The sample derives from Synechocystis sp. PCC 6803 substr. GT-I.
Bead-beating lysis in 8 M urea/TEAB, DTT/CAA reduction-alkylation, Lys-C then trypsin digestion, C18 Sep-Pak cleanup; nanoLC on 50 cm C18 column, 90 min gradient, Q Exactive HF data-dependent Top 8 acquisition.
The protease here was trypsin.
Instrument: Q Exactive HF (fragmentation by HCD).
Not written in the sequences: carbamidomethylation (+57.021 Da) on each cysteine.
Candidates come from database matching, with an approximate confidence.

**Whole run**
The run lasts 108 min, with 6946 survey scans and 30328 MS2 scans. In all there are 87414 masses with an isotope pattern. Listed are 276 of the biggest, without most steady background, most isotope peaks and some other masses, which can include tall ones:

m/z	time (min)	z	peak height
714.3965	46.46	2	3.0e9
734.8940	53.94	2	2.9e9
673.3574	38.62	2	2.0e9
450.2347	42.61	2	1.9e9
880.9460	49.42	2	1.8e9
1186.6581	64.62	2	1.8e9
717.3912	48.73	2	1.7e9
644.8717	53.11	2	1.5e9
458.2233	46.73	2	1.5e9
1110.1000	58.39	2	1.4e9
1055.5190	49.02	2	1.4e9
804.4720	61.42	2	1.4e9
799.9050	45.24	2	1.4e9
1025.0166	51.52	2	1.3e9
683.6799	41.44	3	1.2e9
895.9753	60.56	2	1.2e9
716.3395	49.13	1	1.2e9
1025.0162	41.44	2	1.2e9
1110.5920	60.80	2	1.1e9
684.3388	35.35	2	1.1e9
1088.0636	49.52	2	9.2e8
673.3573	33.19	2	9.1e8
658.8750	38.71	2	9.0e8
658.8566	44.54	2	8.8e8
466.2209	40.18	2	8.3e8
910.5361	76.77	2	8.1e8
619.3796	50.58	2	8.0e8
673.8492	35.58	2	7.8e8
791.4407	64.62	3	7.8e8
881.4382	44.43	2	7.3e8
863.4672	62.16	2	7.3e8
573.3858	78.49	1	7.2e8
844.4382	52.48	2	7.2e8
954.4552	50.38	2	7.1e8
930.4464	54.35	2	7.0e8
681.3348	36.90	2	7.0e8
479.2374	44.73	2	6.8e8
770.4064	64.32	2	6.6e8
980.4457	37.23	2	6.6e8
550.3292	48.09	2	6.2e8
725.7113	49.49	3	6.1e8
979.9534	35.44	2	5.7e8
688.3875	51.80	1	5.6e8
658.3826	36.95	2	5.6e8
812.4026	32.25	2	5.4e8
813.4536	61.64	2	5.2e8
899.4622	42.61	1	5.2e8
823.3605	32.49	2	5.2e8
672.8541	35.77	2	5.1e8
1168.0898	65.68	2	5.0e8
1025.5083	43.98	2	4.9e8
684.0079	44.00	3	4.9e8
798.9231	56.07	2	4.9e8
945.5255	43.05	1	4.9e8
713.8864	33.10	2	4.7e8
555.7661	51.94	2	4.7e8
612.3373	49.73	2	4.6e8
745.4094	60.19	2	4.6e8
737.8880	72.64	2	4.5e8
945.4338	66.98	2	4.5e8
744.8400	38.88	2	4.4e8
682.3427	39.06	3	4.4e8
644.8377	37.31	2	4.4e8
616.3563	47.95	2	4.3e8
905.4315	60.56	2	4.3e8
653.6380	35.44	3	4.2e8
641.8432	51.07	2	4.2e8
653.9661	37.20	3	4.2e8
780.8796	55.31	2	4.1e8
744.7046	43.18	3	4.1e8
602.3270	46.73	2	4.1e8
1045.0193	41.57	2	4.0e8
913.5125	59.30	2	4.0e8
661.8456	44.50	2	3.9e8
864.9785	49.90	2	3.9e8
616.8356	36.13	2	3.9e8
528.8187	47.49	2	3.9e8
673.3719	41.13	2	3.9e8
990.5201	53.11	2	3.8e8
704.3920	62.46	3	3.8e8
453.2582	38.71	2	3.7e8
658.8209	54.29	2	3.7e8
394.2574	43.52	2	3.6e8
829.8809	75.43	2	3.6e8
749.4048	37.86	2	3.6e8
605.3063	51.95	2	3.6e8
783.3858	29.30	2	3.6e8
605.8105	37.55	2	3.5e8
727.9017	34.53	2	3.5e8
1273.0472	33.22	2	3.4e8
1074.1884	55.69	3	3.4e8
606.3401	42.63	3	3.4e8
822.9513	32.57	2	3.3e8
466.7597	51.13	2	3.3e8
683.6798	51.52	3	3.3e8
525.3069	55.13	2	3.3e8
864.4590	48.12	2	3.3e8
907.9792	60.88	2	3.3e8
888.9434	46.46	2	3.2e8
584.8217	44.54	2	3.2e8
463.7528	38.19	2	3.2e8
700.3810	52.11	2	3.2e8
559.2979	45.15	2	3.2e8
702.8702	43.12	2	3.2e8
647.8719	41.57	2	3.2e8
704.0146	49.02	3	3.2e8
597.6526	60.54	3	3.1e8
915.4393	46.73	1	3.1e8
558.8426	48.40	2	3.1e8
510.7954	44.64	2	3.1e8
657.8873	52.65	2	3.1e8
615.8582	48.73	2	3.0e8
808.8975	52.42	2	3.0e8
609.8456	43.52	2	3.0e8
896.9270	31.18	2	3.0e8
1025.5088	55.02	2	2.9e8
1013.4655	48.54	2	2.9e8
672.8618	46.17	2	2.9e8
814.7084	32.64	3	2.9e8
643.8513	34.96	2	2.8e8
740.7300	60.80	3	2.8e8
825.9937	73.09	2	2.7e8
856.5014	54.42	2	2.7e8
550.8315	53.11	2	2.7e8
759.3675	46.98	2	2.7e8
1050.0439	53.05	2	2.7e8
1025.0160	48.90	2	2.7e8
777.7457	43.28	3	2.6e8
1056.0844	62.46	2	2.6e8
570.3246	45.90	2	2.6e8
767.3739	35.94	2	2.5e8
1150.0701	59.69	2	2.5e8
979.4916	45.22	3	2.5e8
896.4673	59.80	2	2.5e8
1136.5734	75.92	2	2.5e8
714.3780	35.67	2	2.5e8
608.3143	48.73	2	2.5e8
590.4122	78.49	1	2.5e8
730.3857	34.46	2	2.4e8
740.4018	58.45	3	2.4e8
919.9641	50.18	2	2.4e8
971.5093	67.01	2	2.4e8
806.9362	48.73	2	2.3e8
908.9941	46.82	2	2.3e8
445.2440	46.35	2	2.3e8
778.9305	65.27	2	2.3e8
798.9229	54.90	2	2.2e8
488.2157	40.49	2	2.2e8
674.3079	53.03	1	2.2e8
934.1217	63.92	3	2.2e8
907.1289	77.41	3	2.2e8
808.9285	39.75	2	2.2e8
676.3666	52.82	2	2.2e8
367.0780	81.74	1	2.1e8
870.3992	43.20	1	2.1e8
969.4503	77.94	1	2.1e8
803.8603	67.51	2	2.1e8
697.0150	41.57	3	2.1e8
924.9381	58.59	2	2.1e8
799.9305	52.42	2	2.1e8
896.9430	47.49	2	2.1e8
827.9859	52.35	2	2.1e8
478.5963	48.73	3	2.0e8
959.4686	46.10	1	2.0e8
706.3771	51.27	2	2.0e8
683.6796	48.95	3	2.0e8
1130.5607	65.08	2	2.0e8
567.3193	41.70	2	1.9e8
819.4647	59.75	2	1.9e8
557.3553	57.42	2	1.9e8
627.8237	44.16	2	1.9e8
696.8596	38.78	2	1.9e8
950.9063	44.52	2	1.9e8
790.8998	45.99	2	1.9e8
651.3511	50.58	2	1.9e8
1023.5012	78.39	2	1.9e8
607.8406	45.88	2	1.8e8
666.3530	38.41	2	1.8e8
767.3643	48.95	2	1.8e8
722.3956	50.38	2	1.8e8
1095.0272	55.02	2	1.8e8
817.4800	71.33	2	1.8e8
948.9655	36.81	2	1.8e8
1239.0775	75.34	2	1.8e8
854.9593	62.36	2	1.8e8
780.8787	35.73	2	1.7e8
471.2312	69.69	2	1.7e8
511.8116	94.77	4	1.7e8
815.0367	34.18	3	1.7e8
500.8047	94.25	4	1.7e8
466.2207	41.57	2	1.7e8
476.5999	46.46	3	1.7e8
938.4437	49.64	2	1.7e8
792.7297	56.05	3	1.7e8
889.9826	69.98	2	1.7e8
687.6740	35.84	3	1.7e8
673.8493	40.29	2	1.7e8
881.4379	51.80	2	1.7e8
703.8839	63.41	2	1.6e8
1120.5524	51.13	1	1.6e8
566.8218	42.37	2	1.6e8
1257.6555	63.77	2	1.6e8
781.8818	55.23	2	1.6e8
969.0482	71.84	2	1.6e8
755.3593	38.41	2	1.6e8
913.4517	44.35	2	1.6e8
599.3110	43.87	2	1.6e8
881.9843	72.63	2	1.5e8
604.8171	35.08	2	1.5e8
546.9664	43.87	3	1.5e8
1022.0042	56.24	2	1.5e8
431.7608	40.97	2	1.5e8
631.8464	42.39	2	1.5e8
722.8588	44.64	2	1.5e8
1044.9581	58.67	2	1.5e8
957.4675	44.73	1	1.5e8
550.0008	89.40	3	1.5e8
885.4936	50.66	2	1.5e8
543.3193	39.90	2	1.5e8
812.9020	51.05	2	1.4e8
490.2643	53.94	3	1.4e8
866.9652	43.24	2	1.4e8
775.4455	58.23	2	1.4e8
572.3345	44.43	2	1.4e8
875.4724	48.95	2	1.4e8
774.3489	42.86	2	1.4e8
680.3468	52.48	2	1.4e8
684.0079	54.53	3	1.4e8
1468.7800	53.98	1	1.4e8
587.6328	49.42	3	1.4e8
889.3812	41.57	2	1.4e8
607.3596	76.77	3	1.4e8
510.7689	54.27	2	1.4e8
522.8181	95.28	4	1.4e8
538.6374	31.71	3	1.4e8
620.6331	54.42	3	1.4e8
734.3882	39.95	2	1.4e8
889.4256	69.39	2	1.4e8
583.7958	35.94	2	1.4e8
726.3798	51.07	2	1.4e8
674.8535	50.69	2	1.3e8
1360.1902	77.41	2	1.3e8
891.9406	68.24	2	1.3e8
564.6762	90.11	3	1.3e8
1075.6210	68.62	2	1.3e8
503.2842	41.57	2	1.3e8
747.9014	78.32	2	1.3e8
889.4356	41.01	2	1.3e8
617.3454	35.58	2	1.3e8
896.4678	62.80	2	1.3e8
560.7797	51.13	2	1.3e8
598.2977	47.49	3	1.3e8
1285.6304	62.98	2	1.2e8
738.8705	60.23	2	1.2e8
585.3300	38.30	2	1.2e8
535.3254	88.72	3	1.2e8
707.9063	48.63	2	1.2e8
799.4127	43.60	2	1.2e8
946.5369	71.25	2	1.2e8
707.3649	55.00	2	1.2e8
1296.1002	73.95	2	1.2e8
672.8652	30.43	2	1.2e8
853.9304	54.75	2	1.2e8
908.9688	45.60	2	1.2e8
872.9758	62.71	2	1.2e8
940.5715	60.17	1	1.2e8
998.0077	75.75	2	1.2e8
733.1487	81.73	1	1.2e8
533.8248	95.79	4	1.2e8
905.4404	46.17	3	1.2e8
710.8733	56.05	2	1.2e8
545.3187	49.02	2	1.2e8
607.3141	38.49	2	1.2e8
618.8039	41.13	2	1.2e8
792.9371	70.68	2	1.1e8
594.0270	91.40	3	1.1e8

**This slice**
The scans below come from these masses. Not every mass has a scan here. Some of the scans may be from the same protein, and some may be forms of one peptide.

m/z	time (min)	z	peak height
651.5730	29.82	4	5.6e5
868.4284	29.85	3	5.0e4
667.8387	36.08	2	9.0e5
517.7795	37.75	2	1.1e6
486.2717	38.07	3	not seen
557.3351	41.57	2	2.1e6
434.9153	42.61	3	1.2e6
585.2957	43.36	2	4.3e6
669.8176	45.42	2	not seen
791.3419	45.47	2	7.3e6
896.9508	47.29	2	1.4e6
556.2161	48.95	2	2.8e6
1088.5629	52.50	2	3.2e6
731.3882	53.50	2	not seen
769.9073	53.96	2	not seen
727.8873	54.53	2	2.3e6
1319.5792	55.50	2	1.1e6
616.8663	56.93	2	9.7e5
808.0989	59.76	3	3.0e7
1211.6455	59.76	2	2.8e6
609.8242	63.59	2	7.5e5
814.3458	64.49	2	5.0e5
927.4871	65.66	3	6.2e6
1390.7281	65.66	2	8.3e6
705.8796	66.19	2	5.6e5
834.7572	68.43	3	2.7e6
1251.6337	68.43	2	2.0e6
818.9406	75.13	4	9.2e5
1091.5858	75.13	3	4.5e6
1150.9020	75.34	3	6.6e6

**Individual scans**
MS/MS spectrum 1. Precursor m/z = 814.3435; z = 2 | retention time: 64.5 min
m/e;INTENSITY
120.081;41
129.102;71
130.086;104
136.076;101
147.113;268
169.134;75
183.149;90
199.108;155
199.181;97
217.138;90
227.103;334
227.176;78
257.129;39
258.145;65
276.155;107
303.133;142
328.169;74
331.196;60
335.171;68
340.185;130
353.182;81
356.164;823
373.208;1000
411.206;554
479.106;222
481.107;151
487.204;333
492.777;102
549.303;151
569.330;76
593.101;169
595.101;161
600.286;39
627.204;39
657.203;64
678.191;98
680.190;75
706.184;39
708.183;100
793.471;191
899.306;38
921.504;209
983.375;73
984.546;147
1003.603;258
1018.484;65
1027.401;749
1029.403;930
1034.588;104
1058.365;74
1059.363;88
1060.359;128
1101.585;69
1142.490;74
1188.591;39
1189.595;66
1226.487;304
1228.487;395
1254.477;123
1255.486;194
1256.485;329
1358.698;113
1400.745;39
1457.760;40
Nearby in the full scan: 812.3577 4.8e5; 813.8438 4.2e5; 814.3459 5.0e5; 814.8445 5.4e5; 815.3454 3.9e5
ID: unassigned

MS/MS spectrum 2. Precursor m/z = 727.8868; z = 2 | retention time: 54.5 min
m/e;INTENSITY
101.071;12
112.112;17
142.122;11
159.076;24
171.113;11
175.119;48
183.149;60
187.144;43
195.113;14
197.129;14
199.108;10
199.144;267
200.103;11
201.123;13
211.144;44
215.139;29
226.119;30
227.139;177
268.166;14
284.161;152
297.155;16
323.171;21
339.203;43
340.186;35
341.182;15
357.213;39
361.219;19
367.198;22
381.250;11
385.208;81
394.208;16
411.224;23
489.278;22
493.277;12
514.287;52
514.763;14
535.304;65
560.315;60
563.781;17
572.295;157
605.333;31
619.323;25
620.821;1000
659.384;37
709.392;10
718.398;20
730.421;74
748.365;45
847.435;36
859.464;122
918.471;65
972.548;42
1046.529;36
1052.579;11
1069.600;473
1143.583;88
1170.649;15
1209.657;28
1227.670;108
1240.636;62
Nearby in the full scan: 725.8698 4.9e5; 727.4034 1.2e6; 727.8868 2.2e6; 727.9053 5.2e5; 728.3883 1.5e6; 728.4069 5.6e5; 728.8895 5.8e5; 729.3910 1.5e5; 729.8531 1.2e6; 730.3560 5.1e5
ID: ITPPQAVEALMER, probability 0.99
Peak assignments: 101.07: imm Q, 171.11: int AV, 175.12: y(1), 187.14: a(2), 195.11: int PP, 197.13: b(2)-H2O, 199.11: int TP, 200.10: int QA, 215.14: b(2), 226.12: int PQ, 297.16: int PQA, 323.17: int PPQ, 394.21: int PPQA, 493.28: int PPQAV, 514.76: y(9)-H2O^2, 563.78: y(10)-NH3^2, 572.30: y(10)^2, 619.32: y(5), 620.82: y(11)^2, 748.37: y(6), 847.44: y(7), 918.47: y(8), 1046.53: y(9), 1143.58: y(10), 1240.64: y(11)

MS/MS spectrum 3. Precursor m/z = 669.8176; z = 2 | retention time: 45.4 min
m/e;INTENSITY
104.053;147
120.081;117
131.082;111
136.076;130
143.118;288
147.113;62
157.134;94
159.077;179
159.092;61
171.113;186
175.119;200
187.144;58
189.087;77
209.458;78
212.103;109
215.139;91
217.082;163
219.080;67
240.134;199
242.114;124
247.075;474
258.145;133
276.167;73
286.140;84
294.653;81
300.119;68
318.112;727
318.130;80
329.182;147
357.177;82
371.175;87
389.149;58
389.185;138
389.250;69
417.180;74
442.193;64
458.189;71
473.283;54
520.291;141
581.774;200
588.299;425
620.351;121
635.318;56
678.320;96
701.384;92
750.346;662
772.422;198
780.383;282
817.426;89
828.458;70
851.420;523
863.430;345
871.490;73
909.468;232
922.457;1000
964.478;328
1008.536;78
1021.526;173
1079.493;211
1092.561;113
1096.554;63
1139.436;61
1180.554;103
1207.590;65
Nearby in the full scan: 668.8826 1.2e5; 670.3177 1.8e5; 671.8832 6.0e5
ID: MN(deam)AVAACFNALR, probability 0.99
Peak assignments: 104.05: imm M, 120.08: imm F, 175.12: y(1), 219.08: a(2), 247.08: b(2), 286.14: int N(deam)AV, 318.11: b(3), 357.18: int N(deam)AVA, 389.19: a(4), 417.18: b(4), 473.28: y(4), 620.35: y(5), 780.38: y(6), 851.42: y(7), 922.46: y(8), 1021.53: y(9), 1092.56: y(10), 1207.59: y(11)

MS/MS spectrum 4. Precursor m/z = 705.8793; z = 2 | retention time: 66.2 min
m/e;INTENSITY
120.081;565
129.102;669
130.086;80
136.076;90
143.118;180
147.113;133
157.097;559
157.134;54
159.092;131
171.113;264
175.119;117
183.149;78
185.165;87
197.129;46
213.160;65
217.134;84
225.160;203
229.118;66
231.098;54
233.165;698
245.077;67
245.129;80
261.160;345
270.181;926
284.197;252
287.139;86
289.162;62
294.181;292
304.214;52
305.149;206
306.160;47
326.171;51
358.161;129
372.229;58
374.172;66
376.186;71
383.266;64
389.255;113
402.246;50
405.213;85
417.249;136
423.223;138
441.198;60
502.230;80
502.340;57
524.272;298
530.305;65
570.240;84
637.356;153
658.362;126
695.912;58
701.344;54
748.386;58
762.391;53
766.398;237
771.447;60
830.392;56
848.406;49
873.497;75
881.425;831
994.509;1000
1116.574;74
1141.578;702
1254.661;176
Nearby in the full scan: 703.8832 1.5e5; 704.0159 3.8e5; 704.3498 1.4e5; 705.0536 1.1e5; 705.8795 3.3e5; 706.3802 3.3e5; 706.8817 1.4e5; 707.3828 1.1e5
ID: GVLFLDELTEFK, probability 0.99
Peak assignments: 120.08: imm F, 129.10: a(2), 130.09: y(1)-NH3, 147.11: y(1), 157.10: b(2), 185.17: int VL-CO, 213.16: int VL, 229.12: int LD, 231.10: int TE, 233.17: int LF-CO, 245.08: int DE, 261.16: int LF, 270.18: b(3), 294.18: y(2), 358.16: int LDE, 376.19: int FLD, 389.26: a(4), 405.21: y(3)-H2O, 417.25: b(4), 423.22: y(3), 524.27: y(4), 637.36: y(5), 748.39: y(6)-H2O, 766.40: y(6), 881.43: y(7), 994.51: y(8), 1141.58: y(9), 1254.66: y(10)

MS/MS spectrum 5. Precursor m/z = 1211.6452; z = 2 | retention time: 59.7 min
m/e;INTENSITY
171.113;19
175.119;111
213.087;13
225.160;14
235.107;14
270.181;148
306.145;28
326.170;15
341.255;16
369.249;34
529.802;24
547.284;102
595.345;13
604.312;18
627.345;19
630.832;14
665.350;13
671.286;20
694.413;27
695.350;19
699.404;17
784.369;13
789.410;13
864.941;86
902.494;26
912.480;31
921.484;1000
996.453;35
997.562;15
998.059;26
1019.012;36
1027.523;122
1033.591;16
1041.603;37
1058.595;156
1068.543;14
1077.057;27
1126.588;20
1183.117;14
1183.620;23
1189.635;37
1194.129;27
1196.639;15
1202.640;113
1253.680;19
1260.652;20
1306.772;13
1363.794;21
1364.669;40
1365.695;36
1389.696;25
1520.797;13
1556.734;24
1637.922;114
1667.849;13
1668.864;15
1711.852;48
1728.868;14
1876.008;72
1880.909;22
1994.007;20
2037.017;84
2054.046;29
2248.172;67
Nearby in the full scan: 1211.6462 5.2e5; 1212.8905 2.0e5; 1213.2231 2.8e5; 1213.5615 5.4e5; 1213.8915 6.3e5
ID: GLVVPDLPLEESDRLLEATAER, probability 0.99
Peak assignments: 171.11: b(2), 175.12: y(1), 213.09: int PD, 270.18: b(3), 326.17: int PDL, 341.26: a(4), 369.25: b(4), 547.28: y(5), 630.83: y(11)^2, 665.35: int PDLPLE, 671.29: int PLEESD, 694.41: b(7), 695.35: y(12)^2, 789.41: y(7), 864.94: y(15)^2, 902.49: y(8), 912.48: y(16)-H2O^2, 921.48: y(16)^2, 1019.01: y(18)-NH3^2, 1027.52: y(18)^2, 1033.59: b(10), 1058.60: y(9), 1068.54: y(19)-NH3^2, 1077.06: y(19)^2, 1126.59: y(20)^2, 1202.64: parent-H2O^2, 1260.65: y(11), 1389.70: y(12), 1520.80: b(14), 1711.85: y(15)-NH3, 1728.87: y(15), 1876.01: b(17), 2037.02: y(18)-NH3, 2054.05: y(18), 2248.17: b(21)

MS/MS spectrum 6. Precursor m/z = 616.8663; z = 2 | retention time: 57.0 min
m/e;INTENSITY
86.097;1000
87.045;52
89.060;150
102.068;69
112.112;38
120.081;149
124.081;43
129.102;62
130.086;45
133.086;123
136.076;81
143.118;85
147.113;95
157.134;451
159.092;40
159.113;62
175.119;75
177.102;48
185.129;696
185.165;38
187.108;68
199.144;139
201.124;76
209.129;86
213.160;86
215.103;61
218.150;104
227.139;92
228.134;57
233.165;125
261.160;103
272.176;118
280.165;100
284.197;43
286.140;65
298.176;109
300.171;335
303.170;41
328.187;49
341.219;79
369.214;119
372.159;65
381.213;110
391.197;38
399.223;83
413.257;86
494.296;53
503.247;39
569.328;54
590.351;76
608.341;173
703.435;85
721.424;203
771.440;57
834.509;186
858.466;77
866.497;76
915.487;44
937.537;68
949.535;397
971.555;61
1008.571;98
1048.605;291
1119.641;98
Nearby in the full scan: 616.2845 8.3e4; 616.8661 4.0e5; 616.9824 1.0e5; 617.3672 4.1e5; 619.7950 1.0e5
ID: LAVDLLNLYAK, probability 0.99
Peak assignments: 86.10: imm L/I, 129.10: y(1)-H2O, 130.09: y(1)-NH3, 136.08: imm Y, 147.11: y(1), 157.13: a(2), 185.13: b(2), 187.11: int VD-CO, 201.12: y(2)-NH3, 215.10: int VD, 218.15: y(2), 228.13: int LN, 284.20: b(3), 286.14: int AVD, 328.19: int VDL, 341.22: int LLN, 381.21: y(3), 391.20: int NLY, 399.22: b(4), 494.30: y(4), 608.34: y(5), 721.42: y(6), 834.51: y(7), 949.54: y(8), 1048.61: y(9), 1119.64: y(10)

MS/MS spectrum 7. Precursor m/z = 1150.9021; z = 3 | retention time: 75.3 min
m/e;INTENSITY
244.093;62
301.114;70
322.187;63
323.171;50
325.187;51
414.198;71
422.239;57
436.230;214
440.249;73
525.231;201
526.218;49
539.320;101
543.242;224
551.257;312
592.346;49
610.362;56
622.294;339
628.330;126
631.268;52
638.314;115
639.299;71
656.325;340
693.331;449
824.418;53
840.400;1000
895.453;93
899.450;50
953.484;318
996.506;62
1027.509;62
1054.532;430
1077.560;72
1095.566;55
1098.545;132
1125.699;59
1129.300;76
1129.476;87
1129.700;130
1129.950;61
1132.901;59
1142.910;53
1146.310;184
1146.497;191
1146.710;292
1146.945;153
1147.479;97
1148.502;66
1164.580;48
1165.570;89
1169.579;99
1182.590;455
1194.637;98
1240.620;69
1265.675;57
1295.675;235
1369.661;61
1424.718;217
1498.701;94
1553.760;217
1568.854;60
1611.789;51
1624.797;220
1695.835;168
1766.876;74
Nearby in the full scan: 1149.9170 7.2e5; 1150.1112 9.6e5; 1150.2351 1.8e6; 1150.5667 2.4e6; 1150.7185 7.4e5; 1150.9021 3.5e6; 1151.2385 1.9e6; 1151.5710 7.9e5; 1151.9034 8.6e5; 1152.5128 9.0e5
ID: EIDQGLPAATVVASSDQAAAEEIQTIFAADNFR with an M+2 precursor, probability 0.99
Peak assignments: 244.09: int DQ, 301.11: int DQG, 322.19: y(2), 414.20: int IDQG, 436.23: y(3), 440.25: int PAATV, 525.23: b(5)-H2O, 526.22: b(5)-NH3, 539.32: int PAATVV, 543.24: b(5), 551.26: y(4), 622.29: y(5), 628.33: a(6), 638.31: b(6)-H2O, 639.30: b(6)-NH3, 656.33: b(6), 693.33: y(6), 824.42: b(8), 840.40: y(7), 895.45: b(9), 953.48: y(8), 996.51: b(10), 1054.53: y(9), 1077.56: b(11)-H2O, 1095.57: b(11), 1164.58: y(10)-H2O, 1165.57: y(10)-NH3, 1182.59: y(10), 1194.64: b(12), 1265.68: b(13), 1295.68: y(11), 1424.72: y(12), 1553.76: y(13), 1624.80: y(14), 1695.84: y(15), 1766.88: y(16)

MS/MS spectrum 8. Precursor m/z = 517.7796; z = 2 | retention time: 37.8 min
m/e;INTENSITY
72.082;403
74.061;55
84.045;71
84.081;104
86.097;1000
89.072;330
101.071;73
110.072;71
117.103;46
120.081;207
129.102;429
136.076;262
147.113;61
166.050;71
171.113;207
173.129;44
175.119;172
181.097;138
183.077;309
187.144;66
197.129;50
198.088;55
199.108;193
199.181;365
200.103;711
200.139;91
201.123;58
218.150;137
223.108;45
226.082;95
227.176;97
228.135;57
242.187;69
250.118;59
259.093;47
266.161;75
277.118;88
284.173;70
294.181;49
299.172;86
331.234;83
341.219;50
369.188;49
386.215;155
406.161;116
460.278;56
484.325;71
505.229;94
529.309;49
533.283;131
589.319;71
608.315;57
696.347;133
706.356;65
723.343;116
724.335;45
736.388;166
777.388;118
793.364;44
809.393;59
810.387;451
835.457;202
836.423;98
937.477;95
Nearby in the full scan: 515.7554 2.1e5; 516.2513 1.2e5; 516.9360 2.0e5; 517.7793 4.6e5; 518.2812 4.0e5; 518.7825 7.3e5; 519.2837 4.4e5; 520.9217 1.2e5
ID: AQVFEQ(deam)LKA, probability 0.99
Peak assignments: 72.08: imm V, 84.05: imm E-H2O, 84.08: imm K-NH3, 86.10: imm L/I, 101.07: imm Q, 120.08: imm F, 183.08: b(2)-NH3, 200.10: b(2), 200.14: y(2)-H2O, 201.12: y(2)-NH3, 218.15: y(2), 299.17: b(3), 331.23: y(3), 406.16: int FEQ(deam), 460.28: y(4), 505.23: int VFEQ(deam), 589.32: y(5), 736.39: y(6), 835.46: y(7)

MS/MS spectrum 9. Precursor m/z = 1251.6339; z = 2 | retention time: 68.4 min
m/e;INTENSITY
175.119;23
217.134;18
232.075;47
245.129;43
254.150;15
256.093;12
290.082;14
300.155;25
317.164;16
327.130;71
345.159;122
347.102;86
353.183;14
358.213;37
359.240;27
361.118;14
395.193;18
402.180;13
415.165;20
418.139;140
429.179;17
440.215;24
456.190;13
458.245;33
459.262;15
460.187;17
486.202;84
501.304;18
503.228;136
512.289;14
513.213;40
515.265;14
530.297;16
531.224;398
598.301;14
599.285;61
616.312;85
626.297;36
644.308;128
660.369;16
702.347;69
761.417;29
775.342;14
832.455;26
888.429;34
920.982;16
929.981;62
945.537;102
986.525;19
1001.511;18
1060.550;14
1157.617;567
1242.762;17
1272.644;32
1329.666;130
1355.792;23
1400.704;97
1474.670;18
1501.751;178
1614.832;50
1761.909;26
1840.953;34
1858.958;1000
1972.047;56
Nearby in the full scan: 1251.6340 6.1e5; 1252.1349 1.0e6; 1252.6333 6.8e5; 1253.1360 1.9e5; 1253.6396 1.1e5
ID: GECALIPFLTAGDPDLATTAEALR, probability 0.99
Peak assignments: 175.12: y(1), 217.13: int PF-CO, 232.08: int CA, 245.13: int PF, 290.08: int EC, 300.16: int DLA, 345.16: int CAL, 347.10: b(3), 358.21: int IPF, 359.24: y(3), 361.12: int ECA, 418.14: b(4), 458.25: int CALI, 459.26: int PFLT, 503.23: a(5), 513.21: b(5)-H2O, 530.30: int PFLTA, 531.22: b(5), 616.31: a(6), 626.30: b(6)-H2O, 644.31: b(6), 660.37: y(6), 761.42: y(7), 832.46: y(8), 888.43: b(8), 920.98: y(18)-H2O^2, 929.98: y(18)^2, 945.54: y(9), 986.53: y(19)^2, 1001.51: b(9), 1157.62: y(11), 1272.64: y(12), 1329.67: y(13), 1400.70: y(14), 1501.75: y(15), 1614.83: y(16), 1761.91: y(17), 1840.95: y(18)-H2O, 1858.96: y(18), 1972.05: y(19)

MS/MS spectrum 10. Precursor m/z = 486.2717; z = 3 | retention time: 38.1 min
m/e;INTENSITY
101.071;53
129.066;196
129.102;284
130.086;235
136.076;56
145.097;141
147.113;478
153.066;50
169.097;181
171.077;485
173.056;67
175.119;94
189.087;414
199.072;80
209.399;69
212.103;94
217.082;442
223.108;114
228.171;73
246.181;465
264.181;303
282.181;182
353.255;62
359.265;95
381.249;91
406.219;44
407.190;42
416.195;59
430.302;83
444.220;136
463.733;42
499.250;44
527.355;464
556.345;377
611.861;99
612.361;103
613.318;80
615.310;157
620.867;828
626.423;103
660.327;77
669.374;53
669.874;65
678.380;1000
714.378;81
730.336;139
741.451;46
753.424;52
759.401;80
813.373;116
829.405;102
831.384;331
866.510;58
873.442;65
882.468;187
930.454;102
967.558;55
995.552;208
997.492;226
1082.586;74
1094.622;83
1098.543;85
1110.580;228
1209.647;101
ID: TDETRLDVPAIVK, probability 0.99
Peak assignments: 129.10: y(1)-H2O, 130.09: y(1)-NH3, 147.11: y(1), 169.10: int PA, 189.09: a(2), 199.07: b(2)-H2O, 217.08: b(2), 228.17: y(2)-H2O, 246.18: y(2), 264.18: y(5)^2, 282.18: int PAI, 359.27: y(3), 381.25: int VPAI, 407.19: b(7)-H2O^2, 416.20: b(7)^2, 430.30: y(4), 527.36: y(5), 556.35: y(10)^2, 611.86: y(11)-H2O^2, 612.36: y(11)-H2O^2 13C, 620.87: y(11)^2, 626.42: y(6), 669.37: y(12)-H2O^2, 669.87: y(12)-H2O^2 13C, 678.38: y(12)^2, 741.45: y(7), 813.37: b(7)-H2O, 831.38: b(7), 930.45: b(8), 1098.54: b(10)

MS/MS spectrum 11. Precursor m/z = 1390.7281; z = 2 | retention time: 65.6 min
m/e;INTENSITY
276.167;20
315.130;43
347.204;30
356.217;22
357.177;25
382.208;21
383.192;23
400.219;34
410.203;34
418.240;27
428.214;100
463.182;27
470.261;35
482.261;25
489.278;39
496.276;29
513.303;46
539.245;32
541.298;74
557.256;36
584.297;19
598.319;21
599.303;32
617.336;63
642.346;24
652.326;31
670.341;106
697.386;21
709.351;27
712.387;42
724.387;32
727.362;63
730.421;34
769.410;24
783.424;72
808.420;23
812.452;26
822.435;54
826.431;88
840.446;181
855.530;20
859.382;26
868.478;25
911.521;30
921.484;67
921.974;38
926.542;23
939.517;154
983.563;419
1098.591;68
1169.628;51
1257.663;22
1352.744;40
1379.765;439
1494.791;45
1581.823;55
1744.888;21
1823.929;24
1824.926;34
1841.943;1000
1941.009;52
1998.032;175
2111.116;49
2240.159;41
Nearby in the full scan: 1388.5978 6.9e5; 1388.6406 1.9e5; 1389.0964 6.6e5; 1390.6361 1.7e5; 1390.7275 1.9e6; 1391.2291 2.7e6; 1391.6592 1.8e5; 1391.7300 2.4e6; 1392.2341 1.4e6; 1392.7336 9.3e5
ID: AGADLIELGVPYSDPLADGPVIQAAATR, probability 0.99
Peak assignments: 276.17: y(2), 315.13: b(4), 347.20: y(3), 356.22: int LIE, 357.18: int GADL, 400.22: a(5), 410.20: b(5)-H2O, 418.24: y(4), 428.21: b(5), 463.18: int PYSD, 489.28: y(5), 513.30: a(6), 541.30: b(6), 617.34: y(6), 642.35: a(7), 652.33: b(7)-H2O, 670.34: b(7), 730.42: y(7), 783.42: b(8), 812.45: a(9), 822.44: b(9)-H2O, 840.45: b(9), 911.52: a(10), 926.54: y(9), 939.52: b(10), 983.56: y(10), 1098.59: y(11), 1169.63: y(12), 1379.77: y(14), 1494.79: y(15), 1581.82: y(16), 1744.89: y(17), 1823.93: y(18)-H2O, 1824.93: y(18)-NH3, 1841.94: y(18), 1941.01: y(19), 1998.03: y(20), 2111.12: y(21), 2240.16: y(22)

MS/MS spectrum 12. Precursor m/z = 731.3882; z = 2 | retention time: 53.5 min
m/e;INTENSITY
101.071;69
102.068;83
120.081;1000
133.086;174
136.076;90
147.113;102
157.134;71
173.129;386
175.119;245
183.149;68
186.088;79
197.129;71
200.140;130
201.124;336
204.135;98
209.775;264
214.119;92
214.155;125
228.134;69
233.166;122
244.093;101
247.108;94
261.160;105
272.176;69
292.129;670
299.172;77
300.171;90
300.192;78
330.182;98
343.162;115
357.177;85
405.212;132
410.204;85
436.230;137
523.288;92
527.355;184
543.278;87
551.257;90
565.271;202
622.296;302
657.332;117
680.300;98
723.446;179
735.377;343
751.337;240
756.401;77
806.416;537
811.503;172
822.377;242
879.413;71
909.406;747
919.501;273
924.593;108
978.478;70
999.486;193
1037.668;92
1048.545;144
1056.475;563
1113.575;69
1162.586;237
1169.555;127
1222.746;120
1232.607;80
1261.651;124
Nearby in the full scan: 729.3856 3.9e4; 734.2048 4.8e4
ID: SIVNELAIADNFR, probability 0.99
Peak assignments: 120.08: imm F, 173.13: a(2), 175.12: y(1), 201.12: b(2), 300.19: b(3), 343.16: int VNE, 357.18: int NEL, 436.23: y(3), 543.28: b(5), 551.26: y(4), 622.30: y(5), 735.38: y(6), 806.42: y(7), 919.50: y(8), 1048.55: y(9), 1162.59: y(10), 1261.65: y(11)

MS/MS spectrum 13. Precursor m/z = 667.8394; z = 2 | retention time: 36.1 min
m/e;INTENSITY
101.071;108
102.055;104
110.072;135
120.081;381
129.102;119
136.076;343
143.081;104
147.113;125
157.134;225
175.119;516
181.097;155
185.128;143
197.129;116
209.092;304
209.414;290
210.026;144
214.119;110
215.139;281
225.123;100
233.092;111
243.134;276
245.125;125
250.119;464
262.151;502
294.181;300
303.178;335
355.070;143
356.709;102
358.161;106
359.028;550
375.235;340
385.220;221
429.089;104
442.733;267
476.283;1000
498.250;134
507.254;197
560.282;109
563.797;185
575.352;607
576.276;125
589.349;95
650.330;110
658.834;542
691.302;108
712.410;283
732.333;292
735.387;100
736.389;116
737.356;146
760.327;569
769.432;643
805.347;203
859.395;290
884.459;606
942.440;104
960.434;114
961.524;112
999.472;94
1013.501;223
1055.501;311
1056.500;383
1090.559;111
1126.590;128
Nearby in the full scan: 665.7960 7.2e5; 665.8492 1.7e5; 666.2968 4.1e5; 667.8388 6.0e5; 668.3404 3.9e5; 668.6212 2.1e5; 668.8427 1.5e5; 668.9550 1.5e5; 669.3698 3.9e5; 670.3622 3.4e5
ID: (pyro)-QPLEDGHVTISR, probability 0.99
Peak assignments: 101.07: imm Q, 102.06: imm E, 110.07: imm H, 175.12: y(1), 181.10: a(2), 197.13: int TI-H2O, 209.09: b(2), 215.14: int TI, 225.12: int LE-H2O, 243.13: int LE, 245.13: y(2)-NH3, 262.15: y(2), 294.18: a(3), 356.71: y(6)^2, 358.16: int LED, 375.24: y(3), 385.22: y(7)^2, 442.73: y(8)^2, 476.28: y(4), 498.25: y(9)-H2O^2, 507.25: y(9)^2, 563.80: y(10)^2, 575.35: y(5), 658.83: parent-H2O^2, 712.41: y(6), 732.33: a(7), 760.33: b(7), 769.43: y(7), 859.40: b(8), 884.46: y(8), 942.44: b(9)-H2O, 960.43: b(9), 1013.50: y(9), 1056.50: b(10)-NH3, 1126.59: y(10)

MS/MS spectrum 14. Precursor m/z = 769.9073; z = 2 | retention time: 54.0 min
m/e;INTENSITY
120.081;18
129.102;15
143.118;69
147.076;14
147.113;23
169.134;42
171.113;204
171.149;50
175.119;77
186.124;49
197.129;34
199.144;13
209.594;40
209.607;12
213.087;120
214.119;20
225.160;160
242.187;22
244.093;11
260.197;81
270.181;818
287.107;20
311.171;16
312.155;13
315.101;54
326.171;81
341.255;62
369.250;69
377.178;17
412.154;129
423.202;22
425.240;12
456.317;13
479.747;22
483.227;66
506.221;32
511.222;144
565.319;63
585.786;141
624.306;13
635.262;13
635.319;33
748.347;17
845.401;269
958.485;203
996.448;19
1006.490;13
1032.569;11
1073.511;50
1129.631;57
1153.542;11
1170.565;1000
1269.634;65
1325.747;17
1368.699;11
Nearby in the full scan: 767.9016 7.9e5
Against scan 5, the neutral mass is about 883.48 Da lighter. Recurring here: scan 5's b(2), b(3), b(4) and y(1). Moved by the same mass, divided by the ion's charge: scan 5's y(11) to 377.18 (y(3) here), y(12) to 506.22 (y(4) here), y(15) to 845.40 (y(7) here), y(15)^2 to 423.20 (y(7)^2 here), y(16)^2 to 479.75 (y(8)^2 here).
ID: GLVVPDLPLEESDR, probability 0.99
Peak assignments: 143.12: a(2), 169.13: int VP-CO, 171.11: b(2), 171.15: int VV-CO, 175.12: y(1), 197.13: int VP, 199.14: int VV, 213.09: int PD, 242.19: a(3), 270.18: b(3), 312.16: int VPD, 326.17: int PDL, 341.26: a(4), 369.25: b(4), 377.18: y(3), 423.20: y(7)^2, 425.24: int VPDL, 479.75: y(8)^2, 506.22: y(4), 585.79: y(10)^2, 635.26: y(5), 635.32: y(11)^2, 748.35: y(6), 845.40: y(7), 958.49: y(8), 1073.51: y(9), 1153.54: y(10)-NH3, 1170.57: y(10), 1269.63: y(11), 1368.70: y(12)

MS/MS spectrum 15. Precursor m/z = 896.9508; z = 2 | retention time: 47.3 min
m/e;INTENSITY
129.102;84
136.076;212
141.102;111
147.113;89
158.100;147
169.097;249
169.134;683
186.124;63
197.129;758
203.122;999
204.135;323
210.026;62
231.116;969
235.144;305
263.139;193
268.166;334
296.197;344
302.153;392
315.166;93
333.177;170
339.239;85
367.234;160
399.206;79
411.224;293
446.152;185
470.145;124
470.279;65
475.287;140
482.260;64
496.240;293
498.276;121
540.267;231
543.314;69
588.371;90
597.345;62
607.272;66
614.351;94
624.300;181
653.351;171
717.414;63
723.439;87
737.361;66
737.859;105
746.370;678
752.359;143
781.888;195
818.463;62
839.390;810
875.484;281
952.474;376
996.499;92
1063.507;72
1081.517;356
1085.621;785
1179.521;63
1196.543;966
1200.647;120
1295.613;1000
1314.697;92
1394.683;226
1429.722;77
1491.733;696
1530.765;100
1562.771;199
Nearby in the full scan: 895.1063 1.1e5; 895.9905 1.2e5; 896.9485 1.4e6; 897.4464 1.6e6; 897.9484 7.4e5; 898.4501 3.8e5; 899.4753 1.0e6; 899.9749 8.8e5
ID: VYTN(deam)NDPLGTELGGTLK, probability 0.90; VYTNN(deam)DPLGTELGGTLK, probability 0.05
Peak assignments for the first candidate: 129.10: y(1)-H2O, 136.08: imm Y, 147.11: y(1), 235.14: a(2), 263.14: b(2), 475.29: y(5), 543.31: y(11)^2, 588.37: y(6), 717.41: y(7), 818.46: y(8), 875.48: y(9), 1085.62: y(11), 1200.65: y(12), 1314.70: y(13), 1429.72: y(14), 1530.77: y(15)
Likely also present: MVAPVVDEISQQYEGK, 2+, precursor 896.94. Ions: 204.14: y(2), 231.12: b(2), 302.15: b(3), 333.18: y(3), 399.21: b(4), 496.24: y(4), 498.28: b(5), 597.35: b(6), 624.30: y(5), 752.36: y(6), 839.39: y(7), 952.47: y(8), 1081.52: y(9), 1196.54: y(10), 1295.61: y(11), 1394.68: y(12), 1491.73: y(13), 1562.77: y(14)

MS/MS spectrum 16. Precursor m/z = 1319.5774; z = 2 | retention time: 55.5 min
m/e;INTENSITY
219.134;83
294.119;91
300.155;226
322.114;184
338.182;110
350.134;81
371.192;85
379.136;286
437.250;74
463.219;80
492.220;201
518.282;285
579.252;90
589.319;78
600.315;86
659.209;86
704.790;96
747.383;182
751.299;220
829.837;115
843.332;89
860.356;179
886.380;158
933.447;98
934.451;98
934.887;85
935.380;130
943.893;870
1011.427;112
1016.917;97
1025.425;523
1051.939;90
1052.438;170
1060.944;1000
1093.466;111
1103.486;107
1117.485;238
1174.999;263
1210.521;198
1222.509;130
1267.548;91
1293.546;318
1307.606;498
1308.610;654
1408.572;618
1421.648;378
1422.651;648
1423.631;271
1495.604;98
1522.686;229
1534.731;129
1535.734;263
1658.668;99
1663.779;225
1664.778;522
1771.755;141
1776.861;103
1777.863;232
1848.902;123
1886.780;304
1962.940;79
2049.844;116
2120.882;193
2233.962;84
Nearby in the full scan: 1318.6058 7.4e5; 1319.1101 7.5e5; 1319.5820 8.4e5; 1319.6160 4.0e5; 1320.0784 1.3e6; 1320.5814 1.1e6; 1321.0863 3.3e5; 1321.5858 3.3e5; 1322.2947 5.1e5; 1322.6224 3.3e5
ID: unassigned

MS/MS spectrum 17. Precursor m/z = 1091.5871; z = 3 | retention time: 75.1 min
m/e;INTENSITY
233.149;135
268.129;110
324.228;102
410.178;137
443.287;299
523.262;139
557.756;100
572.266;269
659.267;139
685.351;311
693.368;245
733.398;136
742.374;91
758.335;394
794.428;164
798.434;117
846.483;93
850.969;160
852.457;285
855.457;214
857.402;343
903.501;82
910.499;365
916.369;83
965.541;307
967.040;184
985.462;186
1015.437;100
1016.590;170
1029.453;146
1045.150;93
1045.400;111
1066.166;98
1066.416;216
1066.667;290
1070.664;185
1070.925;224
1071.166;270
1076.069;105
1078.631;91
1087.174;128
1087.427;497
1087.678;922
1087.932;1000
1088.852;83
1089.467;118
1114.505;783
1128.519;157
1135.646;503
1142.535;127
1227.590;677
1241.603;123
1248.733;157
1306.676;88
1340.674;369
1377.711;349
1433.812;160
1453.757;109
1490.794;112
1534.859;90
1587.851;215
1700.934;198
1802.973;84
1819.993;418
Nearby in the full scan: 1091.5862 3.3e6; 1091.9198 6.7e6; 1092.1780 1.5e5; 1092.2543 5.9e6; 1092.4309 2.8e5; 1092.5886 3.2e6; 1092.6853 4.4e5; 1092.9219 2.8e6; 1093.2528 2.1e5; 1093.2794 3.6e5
ID: VVWDEEVQELILPSTTGQLGILSNHAPLLT, probability 0.99
Peak assignments: 233.15: y(2), 324.23: int ILP, 410.18: int SNHA, 443.29: y(4), 572.27: int PSTTGQ, 758.34: b(6), 852.46: y(8), 857.40: b(7), 910.50: y(18)^2, 965.54: y(9), 967.04: y(19)^2, 985.46: b(8), 1078.63: y(10), 1114.51: b(9), 1135.65: y(11), 1227.59: b(10), 1248.73: y(12), 1340.67: b(11), 1433.81: y(14), 1453.76: b(12), 1534.86: y(15), 1802.97: y(18)-NH3, 1819.99: y(18)

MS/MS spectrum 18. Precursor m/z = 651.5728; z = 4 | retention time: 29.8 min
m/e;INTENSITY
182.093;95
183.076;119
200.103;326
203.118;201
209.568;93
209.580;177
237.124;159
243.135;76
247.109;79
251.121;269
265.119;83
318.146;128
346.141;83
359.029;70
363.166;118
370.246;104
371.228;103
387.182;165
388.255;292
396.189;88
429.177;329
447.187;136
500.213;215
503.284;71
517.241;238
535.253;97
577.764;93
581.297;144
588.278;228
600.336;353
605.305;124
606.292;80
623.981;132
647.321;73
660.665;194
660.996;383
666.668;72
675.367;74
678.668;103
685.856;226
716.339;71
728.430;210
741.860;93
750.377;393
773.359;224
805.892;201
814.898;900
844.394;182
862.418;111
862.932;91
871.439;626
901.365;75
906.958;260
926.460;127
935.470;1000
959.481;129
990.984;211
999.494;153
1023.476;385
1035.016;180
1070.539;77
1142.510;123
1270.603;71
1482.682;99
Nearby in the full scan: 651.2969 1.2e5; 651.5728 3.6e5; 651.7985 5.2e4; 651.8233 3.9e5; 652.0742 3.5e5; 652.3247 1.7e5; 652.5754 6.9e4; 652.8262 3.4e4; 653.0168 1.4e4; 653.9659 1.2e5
ID: QAYTAAQGALEEANRGEDKPN(deam)QLK, probability 0.99
Peak assignments: 182.09: b(2)-H2O, 183.08: b(2)-NH3, 200.10: b(2), 237.12: int YT-CO, 243.14: int LE, 247.11: int YT-H2O, 265.12: int YT, 346.14: b(3)-NH3, 363.17: b(3), 370.25: y(3)-H2O, 371.23: y(3)-NH3, 388.26: y(3), 447.19: b(4)-NH3, 503.28: y(4), 517.24: b(5)-H2O, 535.25: b(5), 581.30: y(15)^3, 588.28: b(6)-H2O, 600.34: y(5), 606.29: b(6), 623.98: y(17)^3, 647.32: parent-NH3^4, 666.67: y(18)^3, 685.86: y(12)^2, 716.34: b(7)-H2O, 728.43: y(6), 741.86: y(13)-NH3^2, 750.38: y(13)^2, 773.36: b(8)-H2O, 805.89: y(14)-H2O^2, 814.90: y(14)^2, 844.39: b(9)-H2O, 862.93: y(15)-NH3^2, 871.44: y(15)^2, 906.96: y(16)^2, 926.46: y(17)-H2O^2, 935.47: y(17)^2, 990.98: y(18)-NH3^2, 999.49: y(18)^2, 1035.02: y(19)^2, 1070.54: y(20)^2

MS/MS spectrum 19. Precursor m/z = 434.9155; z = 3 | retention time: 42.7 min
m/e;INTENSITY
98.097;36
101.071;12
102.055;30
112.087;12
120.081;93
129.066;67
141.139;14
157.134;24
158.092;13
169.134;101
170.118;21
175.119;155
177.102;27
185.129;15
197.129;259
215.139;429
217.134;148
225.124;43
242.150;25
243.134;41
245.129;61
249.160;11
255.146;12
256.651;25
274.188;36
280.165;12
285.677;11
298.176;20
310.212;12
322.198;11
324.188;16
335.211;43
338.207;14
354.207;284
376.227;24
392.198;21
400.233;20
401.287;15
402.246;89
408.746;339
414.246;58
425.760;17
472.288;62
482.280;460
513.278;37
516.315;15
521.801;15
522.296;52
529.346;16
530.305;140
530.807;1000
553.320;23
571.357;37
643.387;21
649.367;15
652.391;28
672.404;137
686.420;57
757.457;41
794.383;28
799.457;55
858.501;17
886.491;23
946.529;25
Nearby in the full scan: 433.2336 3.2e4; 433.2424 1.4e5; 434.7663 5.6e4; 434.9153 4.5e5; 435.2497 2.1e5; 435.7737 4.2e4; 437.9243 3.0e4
ID: EIPFFVRPAAR, probability 0.99
Peak assignments: 102.06: a(1), 112.09: imm R-NH3, 120.08: imm F, 158.09: y(1)-NH3, 175.12: y(1), 215.14: a(2), 217.13: int PF-CO, 225.12: b(2)-H2O, 243.13: b(2), 245.13: int PF, 285.68: y(5)^2, 335.21: y(6)^2, 354.21: y(9)^3, 392.20: int PFF, 400.23: y(7)-NH3^2, 408.75: y(7)^2, 414.25: y(4), 482.28: y(8)^2, 522.30: y(9)-NH3^2, 530.81: y(9)^2, 553.32: y(5)-NH3, 652.39: y(6)-NH3, 799.46: y(7)-NH3, 946.53: y(8)-NH3

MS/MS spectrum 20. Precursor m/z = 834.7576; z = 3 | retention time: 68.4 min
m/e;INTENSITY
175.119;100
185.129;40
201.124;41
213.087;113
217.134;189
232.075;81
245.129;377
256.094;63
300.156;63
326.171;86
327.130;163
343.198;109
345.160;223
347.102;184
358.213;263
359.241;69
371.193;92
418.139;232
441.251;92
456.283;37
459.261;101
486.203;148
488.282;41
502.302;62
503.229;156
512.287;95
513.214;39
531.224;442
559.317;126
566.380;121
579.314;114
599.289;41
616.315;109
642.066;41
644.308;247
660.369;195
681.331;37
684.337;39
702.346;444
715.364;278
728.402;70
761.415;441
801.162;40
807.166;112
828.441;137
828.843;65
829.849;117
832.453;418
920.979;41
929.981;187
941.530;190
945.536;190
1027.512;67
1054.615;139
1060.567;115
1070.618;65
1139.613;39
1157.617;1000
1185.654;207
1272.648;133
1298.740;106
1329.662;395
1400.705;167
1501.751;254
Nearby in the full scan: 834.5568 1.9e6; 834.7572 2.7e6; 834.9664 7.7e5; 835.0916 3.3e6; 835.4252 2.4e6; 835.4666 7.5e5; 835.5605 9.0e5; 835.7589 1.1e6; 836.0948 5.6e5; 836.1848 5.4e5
Same neutral mass as scan 9, in a different charge state and at about the same time. Shared peaks include scan 9's y(8), y(9), y(11), y(12), y(13), y(14), y(15) and y(18)^2.
ID: GECALIPFLTAGDPDLATTAEALR, probability 0.99
Peak assignments: 175.12: y(1), 185.13: int AL, 213.09: int DP, 217.13: int PF-CO, 232.08: int CA, 245.13: int PF, 300.16: int DLA, 326.17: int PDL, 343.20: int LTAG, 345.16: int CAL, 347.10: b(3), 358.21: int IPF, 359.24: y(3), 418.14: b(4), 459.26: int PFLT, 488.28: y(4), 503.23: a(5), 513.21: b(5)-H2O, 531.22: b(5), 559.32: y(5), 579.31: y(11)^2, 616.32: a(6), 644.31: b(6), 660.37: y(6), 761.42: y(7), 832.45: y(8), 920.98: y(18)-H2O^2, 929.98: y(18)^2, 945.54: y(9), 1060.57: y(10), 1139.61: y(11)-H2O, 1157.62: y(11), 1272.65: y(12), 1329.66: y(13), 1400.71: y(14), 1501.75: y(15)

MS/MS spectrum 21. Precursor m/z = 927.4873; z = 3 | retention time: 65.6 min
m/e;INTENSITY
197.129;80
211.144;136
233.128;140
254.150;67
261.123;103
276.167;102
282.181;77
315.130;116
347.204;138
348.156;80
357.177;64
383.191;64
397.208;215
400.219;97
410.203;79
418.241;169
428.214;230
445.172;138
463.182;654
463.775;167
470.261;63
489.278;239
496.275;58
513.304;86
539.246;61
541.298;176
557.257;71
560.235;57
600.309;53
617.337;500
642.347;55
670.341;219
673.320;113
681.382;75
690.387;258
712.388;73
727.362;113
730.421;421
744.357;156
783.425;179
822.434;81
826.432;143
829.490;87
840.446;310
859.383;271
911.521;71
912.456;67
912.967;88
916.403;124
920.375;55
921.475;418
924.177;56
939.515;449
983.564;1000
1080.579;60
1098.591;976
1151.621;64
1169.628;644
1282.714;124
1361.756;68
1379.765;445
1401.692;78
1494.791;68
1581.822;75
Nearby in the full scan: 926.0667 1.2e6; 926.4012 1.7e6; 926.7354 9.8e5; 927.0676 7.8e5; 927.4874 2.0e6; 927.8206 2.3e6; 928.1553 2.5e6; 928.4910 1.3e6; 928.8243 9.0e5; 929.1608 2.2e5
The same neutral mass as scan 11, at another charge and at about the same time. Shared peaks include that scan's y(6), y(7), y(10), y(11), y(12), y(14), y(15) and y(16).
ID: AGADLIELGVPYSDPLADGPVIQAAATR, probability 0.99
Peak assignments: 197.13: int VP, 211.14: int PL, 233.13: int PY-CO, 254.15: int GVP, 261.12: int PY, 276.17: y(2), 282.18: int PLA, 315.13: b(4), 347.20: y(3), 348.16: int PYS, 357.18: int GADL, 397.21: int DPLA, 400.22: a(5), 410.20: b(5)-H2O, 418.24: y(4), 428.21: b(5), 463.18: int PYSD, 463.78: y(9)^2, 489.28: y(5), 513.30: a(6), 541.30: b(6), 560.24: int PYSDP, 600.31: y(6)-NH3, 617.34: y(6), 642.35: a(7), 670.34: b(7), 673.32: int PYSDPL, 681.38: y(14)-H2O^2, 690.39: y(14)^2, 730.42: y(7), 783.43: b(8), 822.43: b(9)-H2O, 829.49: y(8), 840.45: b(9), 911.52: a(10), 912.97: y(18)-NH3^2, 921.48: y(18)^2, 939.52: b(10), 983.56: y(10), 1080.58: y(11)-H2O, 1098.59: y(11), 1151.62: y(12)-H2O, 1169.63: y(12), 1282.71: y(13), 1361.76: y(14)-H2O, 1379.77: y(14), 1401.69: b(14), 1494.79: y(15), 1581.82: y(16)

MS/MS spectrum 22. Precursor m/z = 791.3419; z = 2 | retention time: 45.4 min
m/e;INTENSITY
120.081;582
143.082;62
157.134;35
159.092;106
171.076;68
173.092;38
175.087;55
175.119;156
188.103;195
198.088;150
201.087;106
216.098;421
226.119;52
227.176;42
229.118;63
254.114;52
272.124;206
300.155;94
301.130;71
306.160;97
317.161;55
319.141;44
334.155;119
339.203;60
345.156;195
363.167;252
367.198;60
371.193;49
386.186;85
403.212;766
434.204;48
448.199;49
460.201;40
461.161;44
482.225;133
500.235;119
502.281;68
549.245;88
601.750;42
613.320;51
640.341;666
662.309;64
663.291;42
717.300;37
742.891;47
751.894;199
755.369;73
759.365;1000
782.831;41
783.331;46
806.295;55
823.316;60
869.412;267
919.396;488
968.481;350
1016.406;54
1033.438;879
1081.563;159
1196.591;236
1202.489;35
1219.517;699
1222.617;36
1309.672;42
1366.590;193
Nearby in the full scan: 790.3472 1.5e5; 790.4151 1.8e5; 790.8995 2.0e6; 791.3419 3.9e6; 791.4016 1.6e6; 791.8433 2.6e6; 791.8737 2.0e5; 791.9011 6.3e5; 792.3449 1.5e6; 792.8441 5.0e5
ID: NTFWNCPCVPMR, probability 0.99
Peak assignments: 120.08: imm F, 159.09: imm W, 175.12: y(1), 188.10: a(2), 198.09: b(2)-H2O, 216.10: b(2), 301.13: int WN, 306.16: y(2), 334.16: int FW, 345.16: b(3)-H2O, 363.17: b(3), 386.19: y(3)-NH3, 403.21: y(3), 448.20: int FWN, 460.20: y(7)^2, 461.16: int WNC, 502.28: y(4), 549.25: b(4), 601.75: y(9)-NH3^2, 662.31: y(5), 663.29: b(5), 759.37: y(6), 782.83: parent-NH3^2, 783.33: parent-NH3^2 13C, 806.30: b(6)-NH3, 823.32: b(6), 919.40: y(7), 1016.41: y(8)-NH3, 1033.44: y(8), 1202.49: y(9)-NH3, 1219.52: y(9), 1366.59: y(10)

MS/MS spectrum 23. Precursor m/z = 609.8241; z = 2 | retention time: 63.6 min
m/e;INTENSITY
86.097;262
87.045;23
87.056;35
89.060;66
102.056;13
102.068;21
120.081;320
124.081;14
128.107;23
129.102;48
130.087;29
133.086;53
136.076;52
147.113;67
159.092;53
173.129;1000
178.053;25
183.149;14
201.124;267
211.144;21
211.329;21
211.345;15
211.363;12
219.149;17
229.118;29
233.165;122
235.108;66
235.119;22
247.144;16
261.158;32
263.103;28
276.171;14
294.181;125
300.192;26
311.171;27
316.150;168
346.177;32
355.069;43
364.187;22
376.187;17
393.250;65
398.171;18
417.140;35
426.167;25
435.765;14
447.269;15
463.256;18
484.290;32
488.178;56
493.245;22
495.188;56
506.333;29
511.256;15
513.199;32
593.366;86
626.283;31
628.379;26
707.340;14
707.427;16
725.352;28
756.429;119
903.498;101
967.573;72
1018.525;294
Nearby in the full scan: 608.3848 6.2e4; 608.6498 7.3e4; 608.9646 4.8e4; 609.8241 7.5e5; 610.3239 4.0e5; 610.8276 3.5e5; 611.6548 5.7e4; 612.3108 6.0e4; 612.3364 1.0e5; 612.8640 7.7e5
ID: SLDFYSLVFK, probability 0.99
Peak assignments: 86.10: imm L/I, 120.08: imm F, 129.10: y(1)-H2O, 130.09: y(1)-NH3, 136.08: imm Y, 147.11: y(1), 173.13: a(2), 201.12: b(2), 219.15: int VF-CO, 229.12: int LD, 235.11: int DF-CO, 247.14: int VF, 263.10: int DF, 276.17: y(2)-H2O, 294.18: y(2), 300.19: int SLV, 316.15: b(3), 346.18: int YSL-H2O, 364.19: int YSL, 376.19: int LDF, 393.25: y(3), 398.17: int FYS, 426.17: int DFY, 463.26: int YSLV, 506.33: y(4), 511.26: int FYSL, 513.20: int DFYS, 593.37: y(5), 626.28: b(5), 756.43: y(6), 903.50: y(7), 1018.53: y(8)

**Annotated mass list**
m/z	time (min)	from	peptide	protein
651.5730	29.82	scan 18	QAYTAAQGALEEANRGEDKPN(deam)QLK	atpC
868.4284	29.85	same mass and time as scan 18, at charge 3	QAYTAAQGALEEANRGEDKPN(deam)QLK	atpC
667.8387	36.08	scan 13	(pyro)-QPLEDGHVTISR	Slr0904 protein (Q55372)
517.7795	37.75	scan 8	AQVFEQ(deam)LKA	rpsP
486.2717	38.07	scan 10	TDETRLDVPAIVK	rpsP
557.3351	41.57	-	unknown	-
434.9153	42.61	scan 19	EIPFFVRPAAR	bchB
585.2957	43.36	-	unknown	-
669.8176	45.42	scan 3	MN(deam)AVAACFNALR	trpA
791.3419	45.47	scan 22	NTFWNCPCVPMR	ftrC
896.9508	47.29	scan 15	VYTN(deam)NDPLGTELGGTLK (site uncertain)	gpsA
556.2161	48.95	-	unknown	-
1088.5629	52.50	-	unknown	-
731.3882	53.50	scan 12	SIVNELAIADNFR	Sll0254 protein (P73872)
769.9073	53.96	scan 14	GLVVPDLPLEESDR	trpA
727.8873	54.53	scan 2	ITPPQAVEALMER	gpsA
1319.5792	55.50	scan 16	unknown	-
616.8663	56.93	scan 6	LAVDLLNLYAK	mfd
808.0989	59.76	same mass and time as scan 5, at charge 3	GLVVPDLPLEESDRLLEATAER	trpA
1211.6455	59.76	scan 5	GLVVPDLPLEESDRLLEATAER	trpA
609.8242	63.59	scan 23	SLDFYSLVFK	Sll0254 protein (P73872)
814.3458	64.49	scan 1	unknown	-
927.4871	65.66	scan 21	AGADLIELGVPYSDPLADGPVIQAAATR	trpA
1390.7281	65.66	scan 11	AGADLIELGVPYSDPLADGPVIQAAATR	trpA
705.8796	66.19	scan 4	GVLFLDELTEFK	Slr0904 protein (Q55372)
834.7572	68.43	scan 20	GECALIPFLTAGDPDLATTAEALR	trpA
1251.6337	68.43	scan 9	GECALIPFLTAGDPDLATTAEALR	trpA
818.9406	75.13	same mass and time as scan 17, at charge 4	VVWDEEVQELILPSTTGQLGILSNHAPLLT	atpC
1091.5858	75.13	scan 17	VVWDEEVQELILPSTTGQLGILSNHAPLLT	atpC
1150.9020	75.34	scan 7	EIDQGLPAATVVASSDQAAAEEIQTIFAADNFR with an M+2 precursor	gpsA

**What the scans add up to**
- Scans 2, 7 and 15: 3 peptides of Glycerol-3-phosphate dehydrogenase [NAD(P)+] (gpsA, P73033). These scans cover residues 122-171 and 294-306 of its 317 residues.
- Scans 3, 5, 9, 11, 14, 20 and 21: 5 peptides of Tryptophan synthase alpha chain (trpA, P77960). These scans cover residues 1-12, 15-38, 43-70 and 124-145 of its 264 residues.
- Scans 4 and 13: 2 peptides of Slr0904 protein (slr0904, Q55372). These scans cover residues 301-312 and 321-332 of its 509 residues.
- Scans 8 and 10: 2 peptides of Small ribosomal subunit protein bS16 (rpsP, P74410). These scans cover residues 43-55 and 74-82 of its 82 residues.
- Scans 12 and 23: 2 peptides of Sll0254 protein (sll0254, P73872). These scans cover residues 127-149 of its 650 residues.
- Scans 17 and 18: 2 peptides of ATP synthase epsilon chain (atpC, P26533). These scans cover residues 13-42 and 94-117 of its 136 residues.